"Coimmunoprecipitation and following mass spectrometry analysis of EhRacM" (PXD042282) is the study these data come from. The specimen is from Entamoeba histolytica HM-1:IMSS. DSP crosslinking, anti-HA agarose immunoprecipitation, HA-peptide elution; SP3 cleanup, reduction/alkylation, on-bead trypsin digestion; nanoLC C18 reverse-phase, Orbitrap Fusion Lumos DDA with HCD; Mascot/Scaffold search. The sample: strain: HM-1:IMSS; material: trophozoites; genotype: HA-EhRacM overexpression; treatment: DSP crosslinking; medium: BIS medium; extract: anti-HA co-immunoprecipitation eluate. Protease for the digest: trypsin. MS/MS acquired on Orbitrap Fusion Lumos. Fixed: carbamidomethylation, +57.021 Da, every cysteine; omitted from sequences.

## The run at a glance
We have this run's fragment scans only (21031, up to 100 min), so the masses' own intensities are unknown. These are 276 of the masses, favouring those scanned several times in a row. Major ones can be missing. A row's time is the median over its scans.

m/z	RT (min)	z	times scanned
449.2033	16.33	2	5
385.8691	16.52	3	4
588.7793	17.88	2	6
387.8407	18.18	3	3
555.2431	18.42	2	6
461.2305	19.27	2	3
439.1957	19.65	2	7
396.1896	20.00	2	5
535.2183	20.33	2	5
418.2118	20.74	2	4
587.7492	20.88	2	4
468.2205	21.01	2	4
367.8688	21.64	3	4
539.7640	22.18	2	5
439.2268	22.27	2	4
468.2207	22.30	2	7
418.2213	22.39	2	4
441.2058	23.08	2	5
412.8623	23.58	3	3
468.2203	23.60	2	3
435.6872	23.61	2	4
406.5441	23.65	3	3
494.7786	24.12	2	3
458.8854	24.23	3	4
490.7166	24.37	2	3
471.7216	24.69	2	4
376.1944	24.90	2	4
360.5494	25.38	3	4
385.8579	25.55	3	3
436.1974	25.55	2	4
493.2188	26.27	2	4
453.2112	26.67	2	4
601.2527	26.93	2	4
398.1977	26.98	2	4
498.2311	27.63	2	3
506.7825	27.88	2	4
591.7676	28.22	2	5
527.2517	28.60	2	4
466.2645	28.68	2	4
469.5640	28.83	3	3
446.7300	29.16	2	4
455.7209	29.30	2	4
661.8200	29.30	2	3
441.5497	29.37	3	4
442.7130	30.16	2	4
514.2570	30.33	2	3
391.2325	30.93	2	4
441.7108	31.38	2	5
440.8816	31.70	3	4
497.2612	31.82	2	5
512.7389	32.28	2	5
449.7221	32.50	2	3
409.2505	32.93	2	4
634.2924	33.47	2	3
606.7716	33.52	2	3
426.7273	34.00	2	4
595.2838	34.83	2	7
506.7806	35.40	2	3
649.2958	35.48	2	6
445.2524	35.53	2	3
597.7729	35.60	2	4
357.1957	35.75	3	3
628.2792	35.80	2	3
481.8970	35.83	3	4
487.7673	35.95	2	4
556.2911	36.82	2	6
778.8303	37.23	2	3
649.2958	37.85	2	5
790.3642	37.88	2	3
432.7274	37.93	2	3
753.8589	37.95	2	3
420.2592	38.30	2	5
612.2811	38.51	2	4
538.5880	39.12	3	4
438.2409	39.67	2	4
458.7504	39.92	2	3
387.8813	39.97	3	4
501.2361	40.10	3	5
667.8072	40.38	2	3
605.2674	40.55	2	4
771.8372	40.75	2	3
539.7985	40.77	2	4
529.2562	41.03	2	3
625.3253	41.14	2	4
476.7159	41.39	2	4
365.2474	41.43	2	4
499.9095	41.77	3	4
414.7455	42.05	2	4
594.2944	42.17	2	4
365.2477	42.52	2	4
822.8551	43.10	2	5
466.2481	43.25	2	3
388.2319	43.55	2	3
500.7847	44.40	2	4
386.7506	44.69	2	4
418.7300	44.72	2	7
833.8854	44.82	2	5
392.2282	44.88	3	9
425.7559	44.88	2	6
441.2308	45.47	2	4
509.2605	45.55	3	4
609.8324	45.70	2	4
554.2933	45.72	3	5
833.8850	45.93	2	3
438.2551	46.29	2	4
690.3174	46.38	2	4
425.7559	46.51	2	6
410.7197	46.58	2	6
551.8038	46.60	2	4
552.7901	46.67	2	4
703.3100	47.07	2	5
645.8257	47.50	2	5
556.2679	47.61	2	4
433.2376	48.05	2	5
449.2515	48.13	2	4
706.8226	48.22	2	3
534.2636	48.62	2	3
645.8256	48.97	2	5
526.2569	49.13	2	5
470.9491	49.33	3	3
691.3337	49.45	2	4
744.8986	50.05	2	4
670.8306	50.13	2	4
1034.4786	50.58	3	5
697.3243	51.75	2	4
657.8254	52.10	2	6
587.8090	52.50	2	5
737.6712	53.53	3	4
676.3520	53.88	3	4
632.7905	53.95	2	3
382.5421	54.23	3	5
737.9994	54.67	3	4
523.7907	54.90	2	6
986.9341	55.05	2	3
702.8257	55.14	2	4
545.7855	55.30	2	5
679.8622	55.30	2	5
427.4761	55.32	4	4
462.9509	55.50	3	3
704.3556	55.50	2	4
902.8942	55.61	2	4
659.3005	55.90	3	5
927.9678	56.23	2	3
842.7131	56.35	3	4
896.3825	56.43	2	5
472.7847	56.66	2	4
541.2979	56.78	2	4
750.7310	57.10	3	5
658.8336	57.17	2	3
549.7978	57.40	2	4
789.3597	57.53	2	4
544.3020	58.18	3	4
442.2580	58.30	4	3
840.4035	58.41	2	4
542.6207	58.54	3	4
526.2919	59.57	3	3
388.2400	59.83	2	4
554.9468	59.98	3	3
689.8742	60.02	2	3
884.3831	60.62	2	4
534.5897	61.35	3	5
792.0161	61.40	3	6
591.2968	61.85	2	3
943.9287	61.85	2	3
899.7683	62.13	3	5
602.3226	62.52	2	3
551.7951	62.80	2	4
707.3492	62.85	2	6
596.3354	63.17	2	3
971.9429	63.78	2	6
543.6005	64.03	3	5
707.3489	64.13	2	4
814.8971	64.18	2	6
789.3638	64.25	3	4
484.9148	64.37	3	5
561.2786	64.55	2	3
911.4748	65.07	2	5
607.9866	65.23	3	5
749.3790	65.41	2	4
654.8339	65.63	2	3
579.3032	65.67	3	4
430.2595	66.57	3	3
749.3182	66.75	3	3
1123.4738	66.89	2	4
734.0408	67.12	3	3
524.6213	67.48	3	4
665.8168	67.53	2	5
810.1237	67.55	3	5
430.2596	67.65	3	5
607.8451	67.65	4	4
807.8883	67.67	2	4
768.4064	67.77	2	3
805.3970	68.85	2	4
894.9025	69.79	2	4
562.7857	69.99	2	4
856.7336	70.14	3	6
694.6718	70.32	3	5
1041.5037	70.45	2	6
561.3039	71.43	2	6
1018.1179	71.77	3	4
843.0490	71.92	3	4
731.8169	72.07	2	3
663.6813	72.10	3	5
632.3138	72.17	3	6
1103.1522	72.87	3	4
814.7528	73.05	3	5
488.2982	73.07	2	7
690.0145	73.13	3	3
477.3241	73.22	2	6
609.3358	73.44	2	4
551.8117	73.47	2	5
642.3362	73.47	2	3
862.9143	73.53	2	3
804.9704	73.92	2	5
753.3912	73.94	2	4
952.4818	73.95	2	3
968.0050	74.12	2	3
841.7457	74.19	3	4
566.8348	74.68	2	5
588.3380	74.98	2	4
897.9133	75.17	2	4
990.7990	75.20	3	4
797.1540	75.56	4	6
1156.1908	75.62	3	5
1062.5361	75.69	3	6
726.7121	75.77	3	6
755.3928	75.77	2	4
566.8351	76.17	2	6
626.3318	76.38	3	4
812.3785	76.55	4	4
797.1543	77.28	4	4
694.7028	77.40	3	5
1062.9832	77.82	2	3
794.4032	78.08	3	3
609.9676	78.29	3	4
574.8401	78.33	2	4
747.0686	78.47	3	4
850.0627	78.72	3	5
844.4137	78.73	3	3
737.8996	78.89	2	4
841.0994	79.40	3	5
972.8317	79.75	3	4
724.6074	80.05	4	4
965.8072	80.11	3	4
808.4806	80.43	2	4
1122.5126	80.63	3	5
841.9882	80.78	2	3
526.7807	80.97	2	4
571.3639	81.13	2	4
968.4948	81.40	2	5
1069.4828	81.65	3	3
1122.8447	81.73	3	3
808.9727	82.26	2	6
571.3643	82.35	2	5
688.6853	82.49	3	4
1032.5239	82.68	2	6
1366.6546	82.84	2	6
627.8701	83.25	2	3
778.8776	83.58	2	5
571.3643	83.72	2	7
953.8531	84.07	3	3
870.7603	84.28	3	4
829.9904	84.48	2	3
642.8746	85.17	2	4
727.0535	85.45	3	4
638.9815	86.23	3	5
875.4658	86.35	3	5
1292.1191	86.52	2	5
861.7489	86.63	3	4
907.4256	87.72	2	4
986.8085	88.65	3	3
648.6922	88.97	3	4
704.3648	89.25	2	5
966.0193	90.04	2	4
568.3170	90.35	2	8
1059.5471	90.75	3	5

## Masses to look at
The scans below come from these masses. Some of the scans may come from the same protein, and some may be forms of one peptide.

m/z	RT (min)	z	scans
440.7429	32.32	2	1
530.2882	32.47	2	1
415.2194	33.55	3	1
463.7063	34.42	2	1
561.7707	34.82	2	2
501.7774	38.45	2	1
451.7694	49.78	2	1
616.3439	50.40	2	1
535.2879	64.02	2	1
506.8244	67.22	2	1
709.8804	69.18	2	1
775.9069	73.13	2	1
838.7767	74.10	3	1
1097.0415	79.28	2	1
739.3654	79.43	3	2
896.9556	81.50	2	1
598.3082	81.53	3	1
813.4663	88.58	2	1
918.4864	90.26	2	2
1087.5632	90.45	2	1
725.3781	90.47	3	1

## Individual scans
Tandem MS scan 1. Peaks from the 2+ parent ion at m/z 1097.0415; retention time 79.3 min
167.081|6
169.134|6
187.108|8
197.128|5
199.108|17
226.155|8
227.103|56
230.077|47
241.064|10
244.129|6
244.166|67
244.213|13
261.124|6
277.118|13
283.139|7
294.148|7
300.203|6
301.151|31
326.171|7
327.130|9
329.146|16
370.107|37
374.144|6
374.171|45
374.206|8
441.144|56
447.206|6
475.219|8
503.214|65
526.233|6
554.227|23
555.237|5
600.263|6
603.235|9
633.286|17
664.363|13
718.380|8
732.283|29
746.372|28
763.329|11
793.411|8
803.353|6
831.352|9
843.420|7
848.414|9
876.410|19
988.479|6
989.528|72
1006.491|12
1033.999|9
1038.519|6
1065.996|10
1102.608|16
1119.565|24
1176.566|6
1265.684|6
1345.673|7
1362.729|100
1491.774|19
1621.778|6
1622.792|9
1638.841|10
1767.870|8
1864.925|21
Call: GGDVPEFEPYLPVEGSYIPK (0.99)
Source protein: Rap/Ran GTPase-activating protein, putative (EHI_074060, C4M2Z5)
Annotated peaks: 244.166 [y2+]; 664.363 [y6+]; 793.411 [y7+]; 989.528 [y9+]; 1102.608 [y10+]; 1265.684 [y11+]; 1362.729 [y12+]; 1491.774 [y13+]; 1638.841 [y14+]; 1767.870 [y15+]; 1864.925 [y16+]; 230.077 [b3+]; 329.146 [b4+]; 555.237 [b6+]; 831.352 [b8+]; 226.155 [y2-H2O+]; 301.151 [a4+]; 803.353 [a8+]; 326.171 [VPE internal]; 374.171 [PEF internal]; 374.206 [PYL internal]; 503.214 [PEFE internal]; 600.263 [PEFEP internal]; 633.286 [PVEGSY internal]; 763.329 [PEFEPY internal]

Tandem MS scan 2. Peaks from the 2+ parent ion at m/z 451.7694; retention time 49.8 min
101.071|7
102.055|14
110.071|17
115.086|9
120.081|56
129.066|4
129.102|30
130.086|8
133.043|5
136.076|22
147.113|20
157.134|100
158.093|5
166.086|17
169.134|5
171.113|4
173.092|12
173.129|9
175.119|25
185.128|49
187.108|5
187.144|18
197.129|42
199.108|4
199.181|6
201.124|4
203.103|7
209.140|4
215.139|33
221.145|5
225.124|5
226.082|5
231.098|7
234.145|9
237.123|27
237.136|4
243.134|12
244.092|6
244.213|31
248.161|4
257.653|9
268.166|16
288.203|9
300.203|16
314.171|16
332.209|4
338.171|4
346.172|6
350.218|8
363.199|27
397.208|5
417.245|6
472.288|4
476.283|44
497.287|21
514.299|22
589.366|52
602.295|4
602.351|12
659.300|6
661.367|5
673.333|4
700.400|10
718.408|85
Call: ALEIISTR (0.99)
Source protein: WW domain-containing protein (EHI_069220, C4LWL0)
Annotated peaks: 175.119 [y1+]; 363.199 [y3+]; 476.283 [y4+]; 589.366 [y5+]; 718.408 [y6+]; 185.128 [b2+]; 314.171 [b3+]; 158.093 [y1-NH3+]; 346.172 [y3-NH3+]; 700.400 [y6-H2O+]; 157.134 [a2+]; 102.055 [immonium E]

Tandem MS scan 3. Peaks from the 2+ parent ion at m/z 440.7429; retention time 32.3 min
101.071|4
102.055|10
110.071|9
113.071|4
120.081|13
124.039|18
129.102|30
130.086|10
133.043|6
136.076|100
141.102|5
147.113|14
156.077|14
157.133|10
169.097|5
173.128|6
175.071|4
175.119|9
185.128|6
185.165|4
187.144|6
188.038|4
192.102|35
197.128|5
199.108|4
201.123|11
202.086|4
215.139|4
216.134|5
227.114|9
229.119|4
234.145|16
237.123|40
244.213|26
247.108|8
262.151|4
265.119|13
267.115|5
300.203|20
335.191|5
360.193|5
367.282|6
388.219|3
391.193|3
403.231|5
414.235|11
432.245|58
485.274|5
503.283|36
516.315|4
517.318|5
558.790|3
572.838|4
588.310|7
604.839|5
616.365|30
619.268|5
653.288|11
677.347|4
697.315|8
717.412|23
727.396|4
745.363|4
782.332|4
Call: YTIAPTSK (0.99)
Source protein: Rhodanese domain-containing protein (EHI_181530, C4M8R5)
Annotated peaks: 147.113 [y1+]; 234.145 [y2+]; 335.191 [y3+]; 432.245 [y4+]; 503.283 [y5+]; 616.365 [y6+]; 717.412 [y7+]; 265.119 [b2+]; 129.102 [y1-H2O+]; 130.086 [y1-NH3+]; 216.134 [y2-H2O+]; 414.235 [y4-H2O+]; 485.274 [y5-H2O+]; 247.108 [b2-H2O+]; 360.193 [b3-H2O+]; 237.123 [a2+]; 141.102 [AP-CO internal]; 157.133 [IA-CO internal]; 169.097 [AP internal]; 185.128 [IA internal]; 187.144 [TI-CO internal]; 197.128 [TI-H2O internal]; 199.108 [PT internal]; 215.139 [TI internal]; 136.076 [immonium Y]

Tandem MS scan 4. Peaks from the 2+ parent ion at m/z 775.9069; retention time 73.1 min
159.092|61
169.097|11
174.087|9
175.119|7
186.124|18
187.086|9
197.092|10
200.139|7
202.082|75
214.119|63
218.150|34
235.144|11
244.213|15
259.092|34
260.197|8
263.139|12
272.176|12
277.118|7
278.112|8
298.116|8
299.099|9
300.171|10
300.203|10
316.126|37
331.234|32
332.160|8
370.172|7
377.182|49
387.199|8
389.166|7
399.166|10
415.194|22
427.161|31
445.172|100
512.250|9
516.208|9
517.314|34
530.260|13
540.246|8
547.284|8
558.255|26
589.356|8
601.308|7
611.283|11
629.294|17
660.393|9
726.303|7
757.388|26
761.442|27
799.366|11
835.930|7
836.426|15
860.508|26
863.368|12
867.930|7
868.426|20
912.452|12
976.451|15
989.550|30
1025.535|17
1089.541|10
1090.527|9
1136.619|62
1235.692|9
Call: NSNVFEVTATDIIK (0.99)
Source protein: Rhodanese domain-containing protein (EHI_181530, C4M8R5)
Annotated peaks: 260.197 [y2+]; 589.356 [y5+]; 660.393 [y6+]; 761.442 [y7+]; 860.508 [y8+]; 989.550 [y9+]; 1136.619 [y10+]; 1235.692 [y11+]; 202.082 [b2+]; 316.126 [b3+]; 415.194 [b4+]; 298.116 [b3-H2O+]; 299.099 [b3-NH3+]; 174.087 [a2+]; 387.199 [a4+]; 389.166 [TATD internal]
Further peaks fit a co-eluting peptide: VNYVLPNGYTIILHDTM[+15.9949]TSR/3 at m/z 775.06, with 175.119 [y1+]; 214.119 [b2+]; 377.182 [b3+]; 611.283 [y5+]; 863.368 [y7+]; 976.451 [y8+]; 1089.541 [y9+]

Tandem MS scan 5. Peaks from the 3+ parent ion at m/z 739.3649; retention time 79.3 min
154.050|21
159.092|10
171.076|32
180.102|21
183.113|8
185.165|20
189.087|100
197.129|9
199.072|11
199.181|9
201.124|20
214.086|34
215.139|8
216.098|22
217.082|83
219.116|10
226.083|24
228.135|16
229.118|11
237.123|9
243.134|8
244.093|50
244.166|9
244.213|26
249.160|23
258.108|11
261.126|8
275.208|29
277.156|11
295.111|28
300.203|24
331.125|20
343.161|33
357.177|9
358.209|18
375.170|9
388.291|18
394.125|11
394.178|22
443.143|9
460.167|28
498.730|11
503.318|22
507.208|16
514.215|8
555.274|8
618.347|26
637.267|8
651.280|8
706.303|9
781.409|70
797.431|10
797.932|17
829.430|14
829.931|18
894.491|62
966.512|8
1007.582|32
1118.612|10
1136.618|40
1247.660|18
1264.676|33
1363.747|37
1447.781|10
Call: SENEVFM[+15.9949]VQEILYDDIKK (0.99)
Source protein: Rhodanese domain-containing protein (EHI_181530, C4M8R5)
Annotated peaks: 275.208 [y2+]; 388.291 [y3+]; 503.318 [y4+]; 618.347 [y5+]; 781.409 [y6+]; 894.491 [y7+]; 1007.582 [y8+]; 1136.618 [y9+]; 1264.676 [y10+]; 1363.747 [y11+]; 829.430 [y13++]; 217.082 [b2+]; 331.125 [b3+]; 460.167 [b4+]; 706.303 [b6+]; 1118.612 [y9-H2O+]; 1247.660 [y10-NH3+]; 797.431 [y13-CH4SO++]; 199.072 [b2-H2O+]; 443.143 [b4-NH3+]; 189.087 [a2+]; 201.124 [EV-CO internal]; 215.139 [EI-CO internal]; 216.098 [EN-CO internal]; 226.083 [EN-H2O internal]; 228.135 [VQ internal]; 229.118 [EV internal]; 243.134 [EI internal]; 244.093 [EN internal]; 249.160 [LY-CO internal]; 258.108 [QE internal]; 277.156 [LY internal]; 295.111 [FM[+15.9949] internal]; 343.161 [NEV internal]; 357.177 [VQE internal]; 375.170 [M[+15.9949]VQ internal]; 394.125 [YDD internal]; 394.178 [VFM[+15.9949] internal]; 507.208 [LYDD internal]; 797.932 [y13-CH4SO++ isotope]; 829.931 [y13++ isotope]

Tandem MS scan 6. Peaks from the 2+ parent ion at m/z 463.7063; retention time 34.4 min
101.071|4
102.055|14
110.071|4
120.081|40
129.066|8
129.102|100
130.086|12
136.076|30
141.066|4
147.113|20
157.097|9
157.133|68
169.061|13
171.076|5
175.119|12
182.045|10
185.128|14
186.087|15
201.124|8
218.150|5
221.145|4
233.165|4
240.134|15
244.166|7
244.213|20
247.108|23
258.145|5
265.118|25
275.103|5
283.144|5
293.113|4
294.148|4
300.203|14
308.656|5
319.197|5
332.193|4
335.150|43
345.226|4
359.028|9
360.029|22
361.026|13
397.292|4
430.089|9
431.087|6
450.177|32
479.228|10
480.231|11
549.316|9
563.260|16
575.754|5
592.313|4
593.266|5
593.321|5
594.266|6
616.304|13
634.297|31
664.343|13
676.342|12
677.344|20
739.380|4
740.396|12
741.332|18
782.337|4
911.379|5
Call: EYAIDCR (0.98)
Source protein: Phosphatidylserine synthase, putative (EHI_009800, C4M0P6)
Annotated peaks: 175.119 [y1+]; 335.150 [y2+]; 450.177 [y3+]; 563.260 [y4+]; 634.297 [y5+]; 293.113 [b2+]; 275.103 [b2-H2O+]; 102.055 [a1+]; 265.118 [a2+]; 136.076 [immonium Y]

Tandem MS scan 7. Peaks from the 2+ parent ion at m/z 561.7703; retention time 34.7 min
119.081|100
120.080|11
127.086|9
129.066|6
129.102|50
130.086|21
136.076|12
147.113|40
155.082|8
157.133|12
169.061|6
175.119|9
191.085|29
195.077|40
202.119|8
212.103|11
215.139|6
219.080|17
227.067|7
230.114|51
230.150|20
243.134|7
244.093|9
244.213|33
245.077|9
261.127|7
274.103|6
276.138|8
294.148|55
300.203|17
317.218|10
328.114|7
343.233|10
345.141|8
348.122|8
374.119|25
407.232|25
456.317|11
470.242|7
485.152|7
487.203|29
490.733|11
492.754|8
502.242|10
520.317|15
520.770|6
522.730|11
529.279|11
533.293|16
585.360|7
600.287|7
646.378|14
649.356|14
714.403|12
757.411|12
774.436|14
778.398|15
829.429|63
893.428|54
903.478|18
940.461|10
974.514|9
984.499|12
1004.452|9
Call: TQDEELIM[+15.9949]K (0.99)
Source protein: Rhodanese domain-containing protein (EHI_181530, C4M8R5)
Annotated peaks: 147.113 [y1+]; 294.148 [y2+]; 407.232 [y3+]; 520.317 [y4+]; 649.356 [y5+]; 778.398 [y6+]; 893.428 [y7+]; 230.114 [b2+]; 345.141 [b3+]; 129.102 [y1-H2O+]; 130.086 [y1-NH3+]; 230.150 [y2-CH4SO+]; 276.138 [y2-H2O+]; 343.233 [y3-CH4SO+]; 456.317 [y4-CH4SO+]; 585.360 [y5-CH4SO+]; 714.403 [y6-CH4SO+]; 829.429 [y7-CH4SO+]; 1004.452 [y8-NH3+]; 502.242 [y8-H2O++]; 212.103 [b2-H2O+]; 328.114 [b3-NH3+]; 202.119 [a2+]; 374.119 [DEE internal]; 487.203 [DEEL internal]
Further peaks fit a co-eluting peptide: M[+15.9949]AEQISEGIK/2 at m/z 561.28, with 219.080 [b2+]; 317.218 [y3+]; 348.122 [b3+]; 533.293 [y5+]; 646.378 [y6+]; 774.436 [y7+]; 903.478 [y8+]; 974.514 [y9+]

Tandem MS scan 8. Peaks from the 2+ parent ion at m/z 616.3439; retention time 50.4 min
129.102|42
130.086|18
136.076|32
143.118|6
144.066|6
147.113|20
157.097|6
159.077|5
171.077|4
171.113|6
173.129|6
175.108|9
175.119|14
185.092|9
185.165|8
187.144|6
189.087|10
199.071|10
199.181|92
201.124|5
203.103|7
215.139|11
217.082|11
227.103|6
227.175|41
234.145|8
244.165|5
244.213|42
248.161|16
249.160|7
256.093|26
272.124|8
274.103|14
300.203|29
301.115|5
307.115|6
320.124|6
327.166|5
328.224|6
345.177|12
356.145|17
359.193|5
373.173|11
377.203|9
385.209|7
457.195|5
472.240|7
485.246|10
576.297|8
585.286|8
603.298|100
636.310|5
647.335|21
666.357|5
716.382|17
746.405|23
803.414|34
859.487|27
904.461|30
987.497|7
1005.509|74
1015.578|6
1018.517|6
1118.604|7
Call: LLTTSLPEETK (0.99)
Source protein: WW domain-containing protein (EHI_069220, C4LWL0)
Annotated peaks: 147.113 [y1+]; 248.161 [y2+]; 377.203 [y3+]; 603.298 [y5+]; 716.382 [y6+]; 803.414 [y7+]; 904.461 [y8+]; 1005.509 [y9+]; 1118.604 [y10+]; 227.175 [b2+]; 328.224 [b3+]; 129.102 [y1-H2O+]; 130.086 [y1-NH3+]; 359.193 [y3-H2O+]; 585.286 [y5-H2O+]; 987.497 [y9-H2O+]; 199.181 [a2+]; 171.077 [TS-H2O internal]; 173.129 [SL-CO internal]; 175.108 [TT-CO internal]; 185.092 [TT-H2O internal]; 187.144 [LT-CO internal]; 189.087 [TS internal]; 201.124 [SL internal]; 203.103 [TT internal]; 215.139 [LT internal]; 227.103 [PE internal]; 356.145 [PEE internal]; 457.195 [PEET internal]

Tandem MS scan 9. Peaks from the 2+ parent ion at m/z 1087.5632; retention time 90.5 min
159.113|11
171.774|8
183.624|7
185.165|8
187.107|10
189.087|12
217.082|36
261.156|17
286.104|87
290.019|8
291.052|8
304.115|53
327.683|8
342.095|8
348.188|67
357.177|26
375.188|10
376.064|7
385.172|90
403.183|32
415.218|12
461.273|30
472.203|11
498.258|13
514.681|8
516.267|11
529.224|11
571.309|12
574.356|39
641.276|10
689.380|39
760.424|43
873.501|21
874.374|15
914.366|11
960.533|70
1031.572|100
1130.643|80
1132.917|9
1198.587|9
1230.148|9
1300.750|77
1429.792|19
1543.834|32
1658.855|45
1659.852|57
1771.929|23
Call: SESVIDNEGLVASLADLLSNK (0.99)
Source protein: WW domain-containing protein (EHI_069220, C4LWL0)
Annotated peaks: 261.156 [y2+]; 348.188 [y3+]; 461.273 [y4+]; 574.356 [y5+]; 689.380 [y6+]; 760.424 [y7+]; 873.501 [y8+]; 960.533 [y9+]; 1031.572 [y10+]; 1130.643 [y11+]; 1300.750 [y13+]; 1429.792 [y14+]; 1543.834 [y15+]; 1658.855 [y16+]; 217.082 [b2+]; 304.115 [b3+]; 403.183 [b4+]; 516.267 [b5+]; 874.374 [b8+]; 286.104 [b3-H2O+]; 385.172 [b4-H2O+]; 498.258 [b5-H2O+]; 914.366 [b9-NH3+]; 189.087 [a2+]; 375.188 [a4+]; 159.113 [SV-CO internal]; 187.107 [SV internal]; 415.218 [SVID internal]; 472.203 [IDNE internal]; 1659.852 [y16+ isotope]

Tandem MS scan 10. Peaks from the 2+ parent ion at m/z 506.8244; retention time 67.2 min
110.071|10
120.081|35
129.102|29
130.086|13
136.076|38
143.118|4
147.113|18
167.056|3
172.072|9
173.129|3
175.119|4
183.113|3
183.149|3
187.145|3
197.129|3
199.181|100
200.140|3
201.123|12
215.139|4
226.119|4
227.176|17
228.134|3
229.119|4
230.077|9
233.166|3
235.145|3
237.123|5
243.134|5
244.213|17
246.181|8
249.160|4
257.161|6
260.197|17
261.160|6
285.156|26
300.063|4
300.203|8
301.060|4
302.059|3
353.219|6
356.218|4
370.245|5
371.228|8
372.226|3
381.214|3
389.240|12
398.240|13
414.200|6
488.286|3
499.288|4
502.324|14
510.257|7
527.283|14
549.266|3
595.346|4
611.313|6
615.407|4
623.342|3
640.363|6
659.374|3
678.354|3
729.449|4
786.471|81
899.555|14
Call: LIGNIIELK (0.99)
Source protein: Rap/Ran GTPase-activating protein, putative (EHI_074060, C4M2Z5)
Annotated peaks: 147.113 [y1+]; 260.197 [y2+]; 389.240 [y3+]; 502.324 [y4+]; 615.407 [y5+]; 729.449 [y6+]; 786.471 [y7+]; 899.555 [y8+]; 227.176 [b2+]; 398.240 [b4+]; 129.102 [y1-H2O+]; 130.086 [y1-NH3+]; 371.228 [y3-H2O+]; 381.214 [b4-NH3+]; 199.181 [a2+]; 370.245 [a4+]; 172.072 [GN internal]; 200.140 [NI-CO internal]; 215.139 [IE-CO internal]; 228.134 [NI internal]; 243.134 [IE internal]; 285.156 [IGN internal]; 356.218 [IIE internal]

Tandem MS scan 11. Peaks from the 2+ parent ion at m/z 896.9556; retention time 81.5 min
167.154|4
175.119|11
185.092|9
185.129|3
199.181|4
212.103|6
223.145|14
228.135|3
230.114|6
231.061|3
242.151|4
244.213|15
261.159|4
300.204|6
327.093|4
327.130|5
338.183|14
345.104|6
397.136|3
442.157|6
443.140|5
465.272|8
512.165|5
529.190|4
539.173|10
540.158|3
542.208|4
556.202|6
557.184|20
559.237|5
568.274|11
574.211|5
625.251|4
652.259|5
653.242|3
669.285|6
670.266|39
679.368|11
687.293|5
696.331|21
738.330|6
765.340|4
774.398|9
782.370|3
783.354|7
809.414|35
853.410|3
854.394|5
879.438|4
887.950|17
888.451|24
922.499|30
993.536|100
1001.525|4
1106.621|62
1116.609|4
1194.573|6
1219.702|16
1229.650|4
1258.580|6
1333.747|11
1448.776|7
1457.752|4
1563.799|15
Call: QTDDNLIALLQTEYR (0.99)
Source protein: WW domain-containing protein (EHI_069220, C4LWL0)
Annotated peaks: 175.119 [y1+]; 338.183 [y2+]; 568.274 [y4+]; 696.331 [y5+]; 809.414 [y6+]; 922.499 [y7+]; 993.536 [y8+]; 1106.621 [y9+]; 1219.702 [y10+]; 1333.747 [y11+]; 1448.776 [y12+]; 1563.799 [y13+]; 230.114 [b2+]; 574.211 [b5+]; 687.293 [b6+]; 212.103 [b2-H2O+]; 327.130 [b3-H2O+]; 442.157 [b4-H2O+]; 443.140 [b4-NH3+]; 556.202 [b5-H2O+]; 557.184 [b5-NH3+]; 669.285 [b6-H2O+]; 670.266 [b6-NH3+]; 782.370 [b7-H2O+]; 783.354 [b7-NH3+]; 853.410 [b8-H2O+]; 854.394 [b8-NH3+]; 887.950 [precursor-H2O++]; 888.451 [precursor-NH3++]; 185.129 [IA internal]; 228.135 [NL internal]; 231.061 [DD internal]; 242.151 [LQ internal]; 345.104 [DDN internal]

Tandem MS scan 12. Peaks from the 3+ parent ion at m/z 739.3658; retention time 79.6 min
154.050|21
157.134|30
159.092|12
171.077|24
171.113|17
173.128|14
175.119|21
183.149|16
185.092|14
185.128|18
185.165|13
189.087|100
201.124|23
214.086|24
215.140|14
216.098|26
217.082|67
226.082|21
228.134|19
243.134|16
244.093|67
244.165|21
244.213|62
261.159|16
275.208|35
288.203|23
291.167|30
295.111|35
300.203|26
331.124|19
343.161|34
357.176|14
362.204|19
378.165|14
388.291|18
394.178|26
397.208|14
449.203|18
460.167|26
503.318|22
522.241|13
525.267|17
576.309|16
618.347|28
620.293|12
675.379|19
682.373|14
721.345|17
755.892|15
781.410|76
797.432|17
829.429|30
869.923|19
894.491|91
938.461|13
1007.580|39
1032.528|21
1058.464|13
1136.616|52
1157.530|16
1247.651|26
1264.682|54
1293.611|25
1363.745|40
Same precursor as scan 5 and at about the same time. The peaks in common include that scan's y5+, y6+, y7+, y8+, y9+, y10+, y11+ and y13++.
Call: SENEVFM[+15.9949]VQEILYDDIKK (0.99)
Source protein: Rhodanese domain-containing protein (EHI_181530, C4M8R5)
Annotated peaks: 275.208 [y2+]; 388.291 [y3+]; 503.318 [y4+]; 618.347 [y5+]; 781.410 [y6+]; 894.491 [y7+]; 1007.580 [y8+]; 1136.616 [y9+]; 1264.682 [y10+]; 1363.745 [y11+]; 682.373 [y11++]; 755.892 [y12++]; 829.429 [y13++]; 217.082 [b2+]; 331.124 [b3+]; 460.167 [b4+]; 1247.651 [y10-NH3+]; 797.432 [y13-CH4SO++]; 189.087 [a2+]; 215.140 [EI-CO internal]; 216.098 [EN-CO internal]; 226.082 [EN-H2O internal]; 228.134 [VQ internal]; 243.134 [EI internal]; 244.093 [EN internal]; 295.111 [FM[+15.9949] internal]; 343.161 [NEV internal]; 357.176 [VQE internal]; 394.178 [VFM[+15.9949] internal]; 522.241 [FM[+15.9949]VQ internal]

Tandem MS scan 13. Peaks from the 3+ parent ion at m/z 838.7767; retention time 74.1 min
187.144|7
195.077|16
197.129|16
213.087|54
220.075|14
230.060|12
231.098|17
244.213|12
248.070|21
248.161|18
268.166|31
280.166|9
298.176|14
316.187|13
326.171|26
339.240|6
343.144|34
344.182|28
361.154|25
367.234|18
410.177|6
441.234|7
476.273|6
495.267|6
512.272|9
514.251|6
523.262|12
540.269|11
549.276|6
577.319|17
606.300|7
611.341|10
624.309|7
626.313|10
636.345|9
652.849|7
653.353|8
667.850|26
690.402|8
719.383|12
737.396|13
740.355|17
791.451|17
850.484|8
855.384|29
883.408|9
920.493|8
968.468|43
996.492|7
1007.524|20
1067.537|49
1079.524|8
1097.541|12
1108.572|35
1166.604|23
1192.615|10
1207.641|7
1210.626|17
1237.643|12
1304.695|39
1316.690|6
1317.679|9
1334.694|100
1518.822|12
Call: CSILGSQHITLPVTSETITDITK (0.99)
Source protein: Rhodanese domain-containing protein (EHI_181530, C4M8R5)
Annotated peaks: 248.161 [y2+]; 476.273 [y4+]; 577.319 [y5+]; 690.402 [y6+]; 791.451 [y7+]; 920.493 [y8+]; 1007.524 [y9+]; 1108.572 [y10+]; 1207.641 [y11+]; 1304.695 [y12+]; 652.849 [y12++]; 1518.822 [y14+]; 248.070 [b2+]; 361.154 [b3+]; 883.408 [b8+]; 996.492 [b9+]; 1097.541 [b10+]; 549.276 [b10++]; 1210.626 [b11+]; 230.060 [b2-H2O+]; 343.144 [b3-H2O+]; 1079.524 [b10-H2O+]; 540.269 [b10-H2O++]; 1192.615 [b11-H2O+]; 220.075 [a2+]; 280.166 [PVT-H2O internal]; 298.176 [PVT internal]; 316.187 [TIT internal]; 326.171 [ETI-H2O internal]; 344.182 [ETI internal]; 410.177 [GSQH internal]; 514.251 [PVTSE internal]; 653.353 [y12++ isotope]

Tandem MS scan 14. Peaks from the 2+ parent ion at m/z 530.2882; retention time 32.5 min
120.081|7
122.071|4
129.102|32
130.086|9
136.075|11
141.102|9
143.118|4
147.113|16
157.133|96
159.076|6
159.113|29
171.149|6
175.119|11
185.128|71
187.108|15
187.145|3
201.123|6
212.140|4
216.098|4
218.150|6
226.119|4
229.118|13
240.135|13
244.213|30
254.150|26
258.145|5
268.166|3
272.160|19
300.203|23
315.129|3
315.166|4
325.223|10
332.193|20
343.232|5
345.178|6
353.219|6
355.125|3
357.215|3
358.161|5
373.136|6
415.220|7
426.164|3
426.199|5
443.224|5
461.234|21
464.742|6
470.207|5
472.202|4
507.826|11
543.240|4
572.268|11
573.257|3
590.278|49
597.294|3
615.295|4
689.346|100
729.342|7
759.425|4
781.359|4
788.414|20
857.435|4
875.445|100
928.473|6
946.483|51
Call: IASVVEENAK (0.99)
Source protein: Rhodanese domain-containing protein (EHI_181530, C4M8R5)
Annotated peaks: 147.113 [y1+]; 218.150 [y2+]; 332.193 [y3+]; 461.234 [y4+]; 590.278 [y5+]; 689.346 [y6+]; 345.178 [y6++]; 788.414 [y7+]; 875.445 [y8+]; 946.483 [y9+]; 185.128 [b2+]; 272.160 [b3+]; 129.102 [y1-H2O+]; 130.086 [y1-NH3+]; 201.123 [y2-NH3+]; 315.166 [y3-NH3+]; 443.224 [y4-H2O+]; 572.268 [y5-H2O+]; 573.257 [y5-NH3+]; 857.435 [y8-H2O+]; 928.473 [y9-H2O+]; 464.742 [y9-H2O++]; 254.150 [b3-H2O+]; 353.219 [b4-H2O+]; 157.133 [a2+]; 159.076 [AS internal]; 159.113 [SV-CO internal]; 187.108 [SV internal]; 229.118 [VE internal]; 240.135 [ASV-H2O internal]; 258.145 [ASV internal]; 315.129 [ENA internal]; 355.125 [EEN-H2O internal]; 357.215 [ASVV internal]; 358.161 [VEE internal]; 373.136 [EEN internal]; 415.220 [SVVE internal]; 472.202 [VEEN internal]

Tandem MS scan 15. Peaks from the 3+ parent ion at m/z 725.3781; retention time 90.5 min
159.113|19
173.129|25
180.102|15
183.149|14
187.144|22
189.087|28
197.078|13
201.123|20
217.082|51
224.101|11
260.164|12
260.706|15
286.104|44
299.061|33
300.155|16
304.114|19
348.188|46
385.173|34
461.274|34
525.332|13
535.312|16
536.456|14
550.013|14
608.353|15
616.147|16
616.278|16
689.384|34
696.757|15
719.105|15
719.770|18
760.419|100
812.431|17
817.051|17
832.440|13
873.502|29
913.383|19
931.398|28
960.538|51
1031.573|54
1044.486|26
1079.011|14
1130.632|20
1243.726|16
The same neutral mass as scan 9, in a different charge state and at about the same time. Shared peaks include scan 9's y3+, y4+, y6+, y7+, y8+, y9+, y10+ and y11+.
Call: SESVIDNEGLVASLADLLSNK (0.99)
Source protein: WW domain-containing protein (EHI_069220, C4LWL0)
Annotated peaks: 348.188 [y3+]; 461.274 [y4+]; 689.384 [y6+]; 760.419 [y7+]; 873.502 [y8+]; 960.538 [y9+]; 1031.573 [y10+]; 1130.632 [y11+]; 1243.726 [y12+]; 217.082 [b2+]; 304.114 [b3+]; 931.398 [b9+]; 1044.486 [b10+]; 286.104 [b3-H2O+]; 385.173 [b4-H2O+]; 913.383 [b9-H2O+]; 189.087 [a2+]; 173.129 [SL-CO internal]; 201.123 [SL internal]; 300.155 [EGL internal]

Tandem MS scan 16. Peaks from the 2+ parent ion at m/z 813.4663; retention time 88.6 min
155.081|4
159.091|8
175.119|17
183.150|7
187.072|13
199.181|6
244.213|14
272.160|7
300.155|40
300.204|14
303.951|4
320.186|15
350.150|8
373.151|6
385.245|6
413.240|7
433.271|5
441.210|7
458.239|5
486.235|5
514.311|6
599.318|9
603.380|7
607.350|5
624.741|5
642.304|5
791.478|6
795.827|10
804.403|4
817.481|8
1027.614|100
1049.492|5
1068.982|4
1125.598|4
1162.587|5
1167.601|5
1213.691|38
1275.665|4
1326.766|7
Call: GEIIWPIVDTIITR (0.99)
Source protein: Rhodanese domain-containing protein (EHI_181530, C4M8R5)
Annotated peaks: 175.119 [y1+]; 603.380 [y5+]; 817.481 [y7+]; 1027.614 [y9+]; 514.311 [y9++]; 1213.691 [y10+]; 607.350 [y10++]; 1326.766 [y11+]; 187.072 [b2+]; 300.155 [b3+]; 413.240 [b4+]; 599.318 [b5+]; 272.160 [a3+]; 385.245 [a4+]; 159.091 [immonium W]

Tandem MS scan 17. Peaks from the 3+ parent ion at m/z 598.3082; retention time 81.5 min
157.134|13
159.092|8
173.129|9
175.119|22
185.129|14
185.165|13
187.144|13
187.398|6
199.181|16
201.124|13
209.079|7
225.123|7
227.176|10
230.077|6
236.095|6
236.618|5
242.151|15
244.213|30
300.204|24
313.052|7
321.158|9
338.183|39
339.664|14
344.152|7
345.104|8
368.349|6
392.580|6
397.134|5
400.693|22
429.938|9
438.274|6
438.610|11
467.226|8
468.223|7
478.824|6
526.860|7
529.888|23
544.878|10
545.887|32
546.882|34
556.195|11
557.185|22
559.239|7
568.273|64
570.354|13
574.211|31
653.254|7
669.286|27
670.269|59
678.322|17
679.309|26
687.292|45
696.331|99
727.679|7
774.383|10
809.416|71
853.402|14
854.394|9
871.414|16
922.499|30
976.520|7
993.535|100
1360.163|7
The same neutral mass as scan 11, in a different charge state and at about the same time. Shared peaks include scan 11's b6+, y1+, y2+, y4+, y5+, y6+, y7+ and y8+.
Call: QTDDNLIALLQTEYR (0.99)
Source protein: WW domain-containing protein (EHI_069220, C4LWL0)
Annotated peaks: 175.119 [y1+]; 338.183 [y2+]; 467.226 [y3+]; 568.273 [y4+]; 696.331 [y5+]; 809.416 [y6+]; 922.499 [y7+]; 993.535 [y8+]; 574.211 [b5+]; 687.292 [b6+]; 871.414 [b8+]; 321.158 [y2-NH3+]; 678.322 [y5-H2O+]; 679.309 [y5-NH3+]; 339.664 [y5-H2O++]; 556.195 [b5-H2O+]; 557.185 [b5-NH3+]; 669.286 [b6-H2O+]; 670.269 [b6-NH3+]; 853.402 [b8-H2O+]; 854.394 [b8-NH3+]; 157.134 [IA-CO internal]; 185.129 [IA internal]; 199.181 [LI-CO internal]; 227.176 [LI internal]; 230.077 [DN internal]; 242.151 [LQ internal]; 345.104 [DDN internal]

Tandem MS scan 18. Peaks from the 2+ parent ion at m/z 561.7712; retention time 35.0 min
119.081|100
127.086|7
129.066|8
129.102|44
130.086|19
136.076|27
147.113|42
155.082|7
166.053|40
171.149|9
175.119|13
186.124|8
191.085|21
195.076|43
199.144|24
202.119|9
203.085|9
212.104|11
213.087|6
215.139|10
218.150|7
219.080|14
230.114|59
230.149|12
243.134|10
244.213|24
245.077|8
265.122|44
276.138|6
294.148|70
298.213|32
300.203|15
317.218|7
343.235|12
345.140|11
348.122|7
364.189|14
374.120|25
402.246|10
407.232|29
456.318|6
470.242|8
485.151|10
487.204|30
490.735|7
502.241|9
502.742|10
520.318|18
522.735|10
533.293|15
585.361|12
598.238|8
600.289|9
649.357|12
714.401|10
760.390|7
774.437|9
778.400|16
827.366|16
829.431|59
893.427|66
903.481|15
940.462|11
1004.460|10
Same precursor as scan 7 and at about the same time. Recurring here: that scan's b3+, y1+, y2+, y3+, y4+, y5+, y6+ and y7+.
Call: TQDEELIM[+15.9949]K (0.99)
Source protein: Rhodanese domain-containing protein (EHI_181530, C4M8R5)
Annotated peaks: 147.113 [y1+]; 294.148 [y2+]; 407.232 [y3+]; 520.318 [y4+]; 649.357 [y5+]; 778.400 [y6+]; 893.427 [y7+]; 230.114 [b2+]; 345.140 [b3+]; 129.102 [y1-H2O+]; 130.086 [y1-NH3+]; 230.149 [y2-CH4SO+]; 276.138 [y2-H2O+]; 343.235 [y3-CH4SO+]; 456.318 [y4-CH4SO+]; 585.361 [y5-CH4SO+]; 714.401 [y6-CH4SO+]; 760.390 [y6-H2O+]; 829.431 [y7-CH4SO+]; 1004.460 [y8-NH3+]; 502.241 [y8-H2O++]; 212.104 [b2-H2O+]; 213.087 [b2-NH3+]; 202.119 [a2+]; 374.120 [DEE internal]; 487.204 [DEEL internal]; 502.742 [y8-H2O++ isotope]
Further peaks fit a co-eluting peptide: M[+15.9949]AEQISEGIK/2 at m/z 561.28, with 219.080 [b2+]; 317.218 [y3+]; 348.122 [b3+]; 533.293 [y5+]; 774.437 [y7+]; 903.481 [y8+]

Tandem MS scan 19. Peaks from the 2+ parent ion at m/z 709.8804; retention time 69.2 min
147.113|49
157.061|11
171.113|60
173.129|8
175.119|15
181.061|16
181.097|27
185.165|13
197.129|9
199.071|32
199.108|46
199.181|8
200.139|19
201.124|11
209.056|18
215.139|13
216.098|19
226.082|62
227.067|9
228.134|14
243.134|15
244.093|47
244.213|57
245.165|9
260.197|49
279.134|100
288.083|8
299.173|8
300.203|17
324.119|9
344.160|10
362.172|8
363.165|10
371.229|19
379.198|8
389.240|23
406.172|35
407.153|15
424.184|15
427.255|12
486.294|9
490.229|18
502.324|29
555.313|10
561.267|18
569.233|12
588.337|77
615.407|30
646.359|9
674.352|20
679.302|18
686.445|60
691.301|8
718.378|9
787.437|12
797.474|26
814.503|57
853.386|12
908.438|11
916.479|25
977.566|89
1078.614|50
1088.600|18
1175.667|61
Call: ENPTYQALLEIK (0.99)
Source protein: Rhodanese domain-containing protein (EHI_181530, C4M8R5)
Annotated peaks: 147.113 [y1+]; 260.197 [y2+]; 389.240 [y3+]; 502.324 [y4+]; 615.407 [y5+]; 686.445 [y6+]; 814.503 [y7+]; 977.566 [y8+]; 1078.614 [y9+]; 1175.667 [y10+]; 588.337 [y10++]; 244.093 [b2+]; 371.229 [y3-H2O+]; 797.474 [y7-NH3+]; 226.082 [b2-H2O+]; 227.067 [b2-NH3+]; 324.119 [b3-NH3+]; 424.184 [b4-H2O+]; 216.098 [a2+]; 171.113 [PT-CO internal]; 181.097 [PT-H2O internal]; 199.108 [PT internal]; 215.139 [LE-CO internal]; 243.134 [LE internal]; 344.160 [PTY-H2O internal]; 362.172 [PTY internal]; 363.165 [YQA internal]; 427.255 [ALLE internal]; 490.229 [PTYQ internal]; 561.267 [PTYQA internal]; 674.352 [PTYQAL internal]

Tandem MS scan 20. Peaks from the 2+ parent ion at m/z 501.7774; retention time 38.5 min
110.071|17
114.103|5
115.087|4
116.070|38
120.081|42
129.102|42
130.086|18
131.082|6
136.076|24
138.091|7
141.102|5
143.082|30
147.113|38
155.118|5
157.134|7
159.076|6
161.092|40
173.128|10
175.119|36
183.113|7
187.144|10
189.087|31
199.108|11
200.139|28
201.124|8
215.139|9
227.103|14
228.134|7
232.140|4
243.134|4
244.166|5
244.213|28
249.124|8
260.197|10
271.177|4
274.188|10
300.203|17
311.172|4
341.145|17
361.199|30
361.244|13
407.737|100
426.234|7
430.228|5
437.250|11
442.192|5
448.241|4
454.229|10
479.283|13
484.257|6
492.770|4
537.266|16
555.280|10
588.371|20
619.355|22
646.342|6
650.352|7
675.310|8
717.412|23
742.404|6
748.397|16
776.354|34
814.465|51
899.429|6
Call: STPENITIK (0.99)
Source protein: Rhodanese domain-containing protein (EHI_181530, C4M8R5)
Annotated peaks: 147.113 [y1+]; 260.197 [y2+]; 361.244 [y3+]; 588.371 [y5+]; 717.412 [y6+]; 814.465 [y7+]; 407.737 [y7++]; 189.087 [b2+]; 129.102 [y1-H2O+]; 130.086 [y1-NH3+]; 161.092 [a2+]; 492.770 [precursor-H2O++]; 341.145 [PEN internal]; 442.192 [TPEN internal]; 454.229 [PENI internal]; 555.280 [PENIT internal]

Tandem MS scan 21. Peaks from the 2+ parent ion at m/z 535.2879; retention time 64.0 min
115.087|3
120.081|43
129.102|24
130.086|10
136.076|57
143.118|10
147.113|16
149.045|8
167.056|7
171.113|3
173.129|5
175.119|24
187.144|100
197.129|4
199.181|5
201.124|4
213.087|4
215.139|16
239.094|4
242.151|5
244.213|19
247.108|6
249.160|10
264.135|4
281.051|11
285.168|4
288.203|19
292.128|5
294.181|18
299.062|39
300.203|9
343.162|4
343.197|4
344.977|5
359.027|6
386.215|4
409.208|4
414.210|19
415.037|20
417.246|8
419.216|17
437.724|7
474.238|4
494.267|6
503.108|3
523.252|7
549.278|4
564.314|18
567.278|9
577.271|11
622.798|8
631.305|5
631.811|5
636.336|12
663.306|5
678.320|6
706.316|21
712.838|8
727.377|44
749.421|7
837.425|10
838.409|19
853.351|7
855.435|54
Call: TLQYFELR (0.99)
Source protein: Phosphatidylserine synthase, putative (EHI_009800, C4M0P6)
Annotated peaks: 175.119 [y1+]; 288.203 [y2+]; 417.246 [y3+]; 564.314 [y4+]; 727.377 [y5+]; 855.435 [y6+]; 215.139 [b2+]; 343.197 [b3+]; 837.425 [y6-H2O+]; 838.409 [y6-NH3+]; 419.216 [y6-H2O++]; 197.129 [b2-H2O+]; 187.144 [a2+]; 242.151 [LQ internal]; 264.135 [QY-CO internal]; 292.128 [QY internal]; 120.081 [immonium F]; 136.076 [immonium Y]
Further peaks fit a co-eluting peptide: RQEYEM[+15.9949]LLNDFK/3 at m/z 534.59, with 147.113 [y1+]; 285.168 [b2+]; 294.181 [y2+]; 409.208 [y3+]; 414.210 [b3+]; 523.252 [y4+]; 577.271 [b4+]; 636.336 [y5+]; 706.316 [b5+]; 749.421 [y6+]; 853.351 [b6+]

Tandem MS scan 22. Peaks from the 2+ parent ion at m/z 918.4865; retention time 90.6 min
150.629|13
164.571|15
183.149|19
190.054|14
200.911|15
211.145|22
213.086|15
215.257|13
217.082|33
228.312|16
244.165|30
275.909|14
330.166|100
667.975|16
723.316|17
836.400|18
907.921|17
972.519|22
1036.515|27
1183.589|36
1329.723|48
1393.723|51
Call: TDLLPLFSIIM[+15.9949]TACPK (0.99)
Source protein: WW domain-containing protein (EHI_069220, C4LWL0)
Annotated peaks: 244.165 [y2+]; 723.316 [y6+]; 836.400 [y7+]; 1036.515 [y9+]; 1183.589 [y10+]; 1393.723 [y12+]; 217.082 [b2+]; 330.166 [b3+]; 972.519 [y9-CH4SO+]; 1329.723 [y12-CH4SO+]; 183.149 [LP-CO internal]; 211.145 [LP internal]

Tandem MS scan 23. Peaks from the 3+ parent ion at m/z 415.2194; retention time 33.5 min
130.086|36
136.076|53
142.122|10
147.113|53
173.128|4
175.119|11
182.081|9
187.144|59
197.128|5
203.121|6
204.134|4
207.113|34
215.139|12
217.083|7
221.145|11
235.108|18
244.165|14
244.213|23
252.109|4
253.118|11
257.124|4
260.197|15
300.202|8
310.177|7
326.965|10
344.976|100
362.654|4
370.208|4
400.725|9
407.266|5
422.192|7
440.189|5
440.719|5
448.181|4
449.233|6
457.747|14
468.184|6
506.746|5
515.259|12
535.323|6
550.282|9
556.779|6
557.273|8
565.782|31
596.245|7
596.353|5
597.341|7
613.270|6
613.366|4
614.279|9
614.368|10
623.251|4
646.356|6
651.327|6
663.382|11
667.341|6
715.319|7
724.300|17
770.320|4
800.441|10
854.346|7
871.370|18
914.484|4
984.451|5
Call: ITDNHQQFIK (0.99)
Source protein: Rhodanese domain-containing protein (EHI_181530, C4M8R5)
Annotated peaks: 147.113 [y1+]; 260.197 [y2+]; 407.266 [y3+]; 204.134 [y3++]; 535.323 [y4+]; 663.382 [y5+]; 800.441 [y6+]; 400.725 [y6++]; 914.484 [y7+]; 457.747 [y7++]; 515.259 [y8++]; 565.782 [y9++]; 215.139 [b2+]; 984.451 [b8+]; 130.086 [y1-NH3+]; 646.356 [y5-NH3+]; 449.233 [y7-NH3++]; 506.746 [y8-NH3++]; 556.779 [y9-H2O++]; 557.273 [y9-NH3++]; 197.128 [b2-H2O+]; 187.144 [a2+]; 468.184 [TDNH internal]

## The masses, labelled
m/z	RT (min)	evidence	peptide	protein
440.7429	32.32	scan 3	YTIAPTSK	Rhodanese domain-containing protein (C4M8R5)
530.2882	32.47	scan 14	IASVVEENAK	Rhodanese domain-containing protein (C4M8R5)
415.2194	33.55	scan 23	ITDNHQQFIK	Rhodanese domain-containing protein (C4M8R5)
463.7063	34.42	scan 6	EYAIDCR	Phosphatidylserine synthase, putative (C4M0P6)
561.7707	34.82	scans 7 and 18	TQDEELIM[+15.9949]K	Rhodanese domain-containing protein (C4M8R5)
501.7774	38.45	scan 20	STPENITIK	Rhodanese domain-containing protein (C4M8R5)
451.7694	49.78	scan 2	ALEIISTR	WW domain-containing protein (C4LWL0)
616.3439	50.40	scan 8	LLTTSLPEETK	WW domain-containing protein (C4LWL0)
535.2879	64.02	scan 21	TLQYFELR	Phosphatidylserine synthase, putative (C4M0P6)
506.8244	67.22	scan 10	LIGNIIELK	Rap/Ran GTPase-activating protein, putative (C4M2Z5)
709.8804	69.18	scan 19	ENPTYQALLEIK	Rhodanese domain-containing protein (C4M8R5)
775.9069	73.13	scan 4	NSNVFEVTATDIIK	Rhodanese domain-containing protein (C4M8R5)
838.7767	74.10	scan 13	CSILGSQHITLPVTSETITDITK	Rhodanese domain-containing protein (C4M8R5)
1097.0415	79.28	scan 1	GGDVPEFEPYLPVEGSYIPK	Rap/Ran GTPase-activating protein, putative (C4M2Z5)
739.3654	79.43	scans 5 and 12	SENEVFM[+15.9949]VQEILYDDIKK	Rhodanese domain-containing protein (C4M8R5)
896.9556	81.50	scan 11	QTDDNLIALLQTEYR	WW domain-containing protein (C4LWL0)
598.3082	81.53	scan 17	QTDDNLIALLQTEYR	WW domain-containing protein (C4LWL0)
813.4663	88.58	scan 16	GEIIWPIVDTIITR	Rhodanese domain-containing protein (C4M8R5)
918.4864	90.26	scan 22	TDLLPLFSIIM[+15.9949]TACPK	WW domain-containing protein (C4LWL0)
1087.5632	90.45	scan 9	SESVIDNEGLVASLADLLSNK	WW domain-containing protein (C4LWL0)
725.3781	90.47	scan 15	SESVIDNEGLVASLADLLSNK	WW domain-containing protein (C4LWL0)

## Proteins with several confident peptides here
- Scans 1 and 10: 2 peptides of Rap/Ran GTPase-activating protein, putative (EHI_074060, C4M2Z5). These scans cover residues 405-413 and 521-540 of its 583 residues.
- Scans 2, 8, 9, 11, 15, 17 and 22: 5 peptides of WW domain-containing protein (EHI_069220, C4LWL0). These scans cover residues 602-616, 942-949, 962-972, 1008-1023 and 1092-1112 of its 1327 residues.
- Scans 3, 4, 5, 7, 12, 13, 14, 16, 18, 19, 20 and 23: 10 peptides of Rhodanese domain-containing protein (EHI_181530, C4M8R5). These scans cover residues 69-90, 288-301, 324-346, 430-439, 576-587, 610-627 and 633-660 of its 806 residues.
- Scans 6 and 21: 2 peptides of Phosphatidylserine synthase, putative (EHI_009800, C4M0P6). These scans cover residues 151-157 and 246-253 of its 442 residues.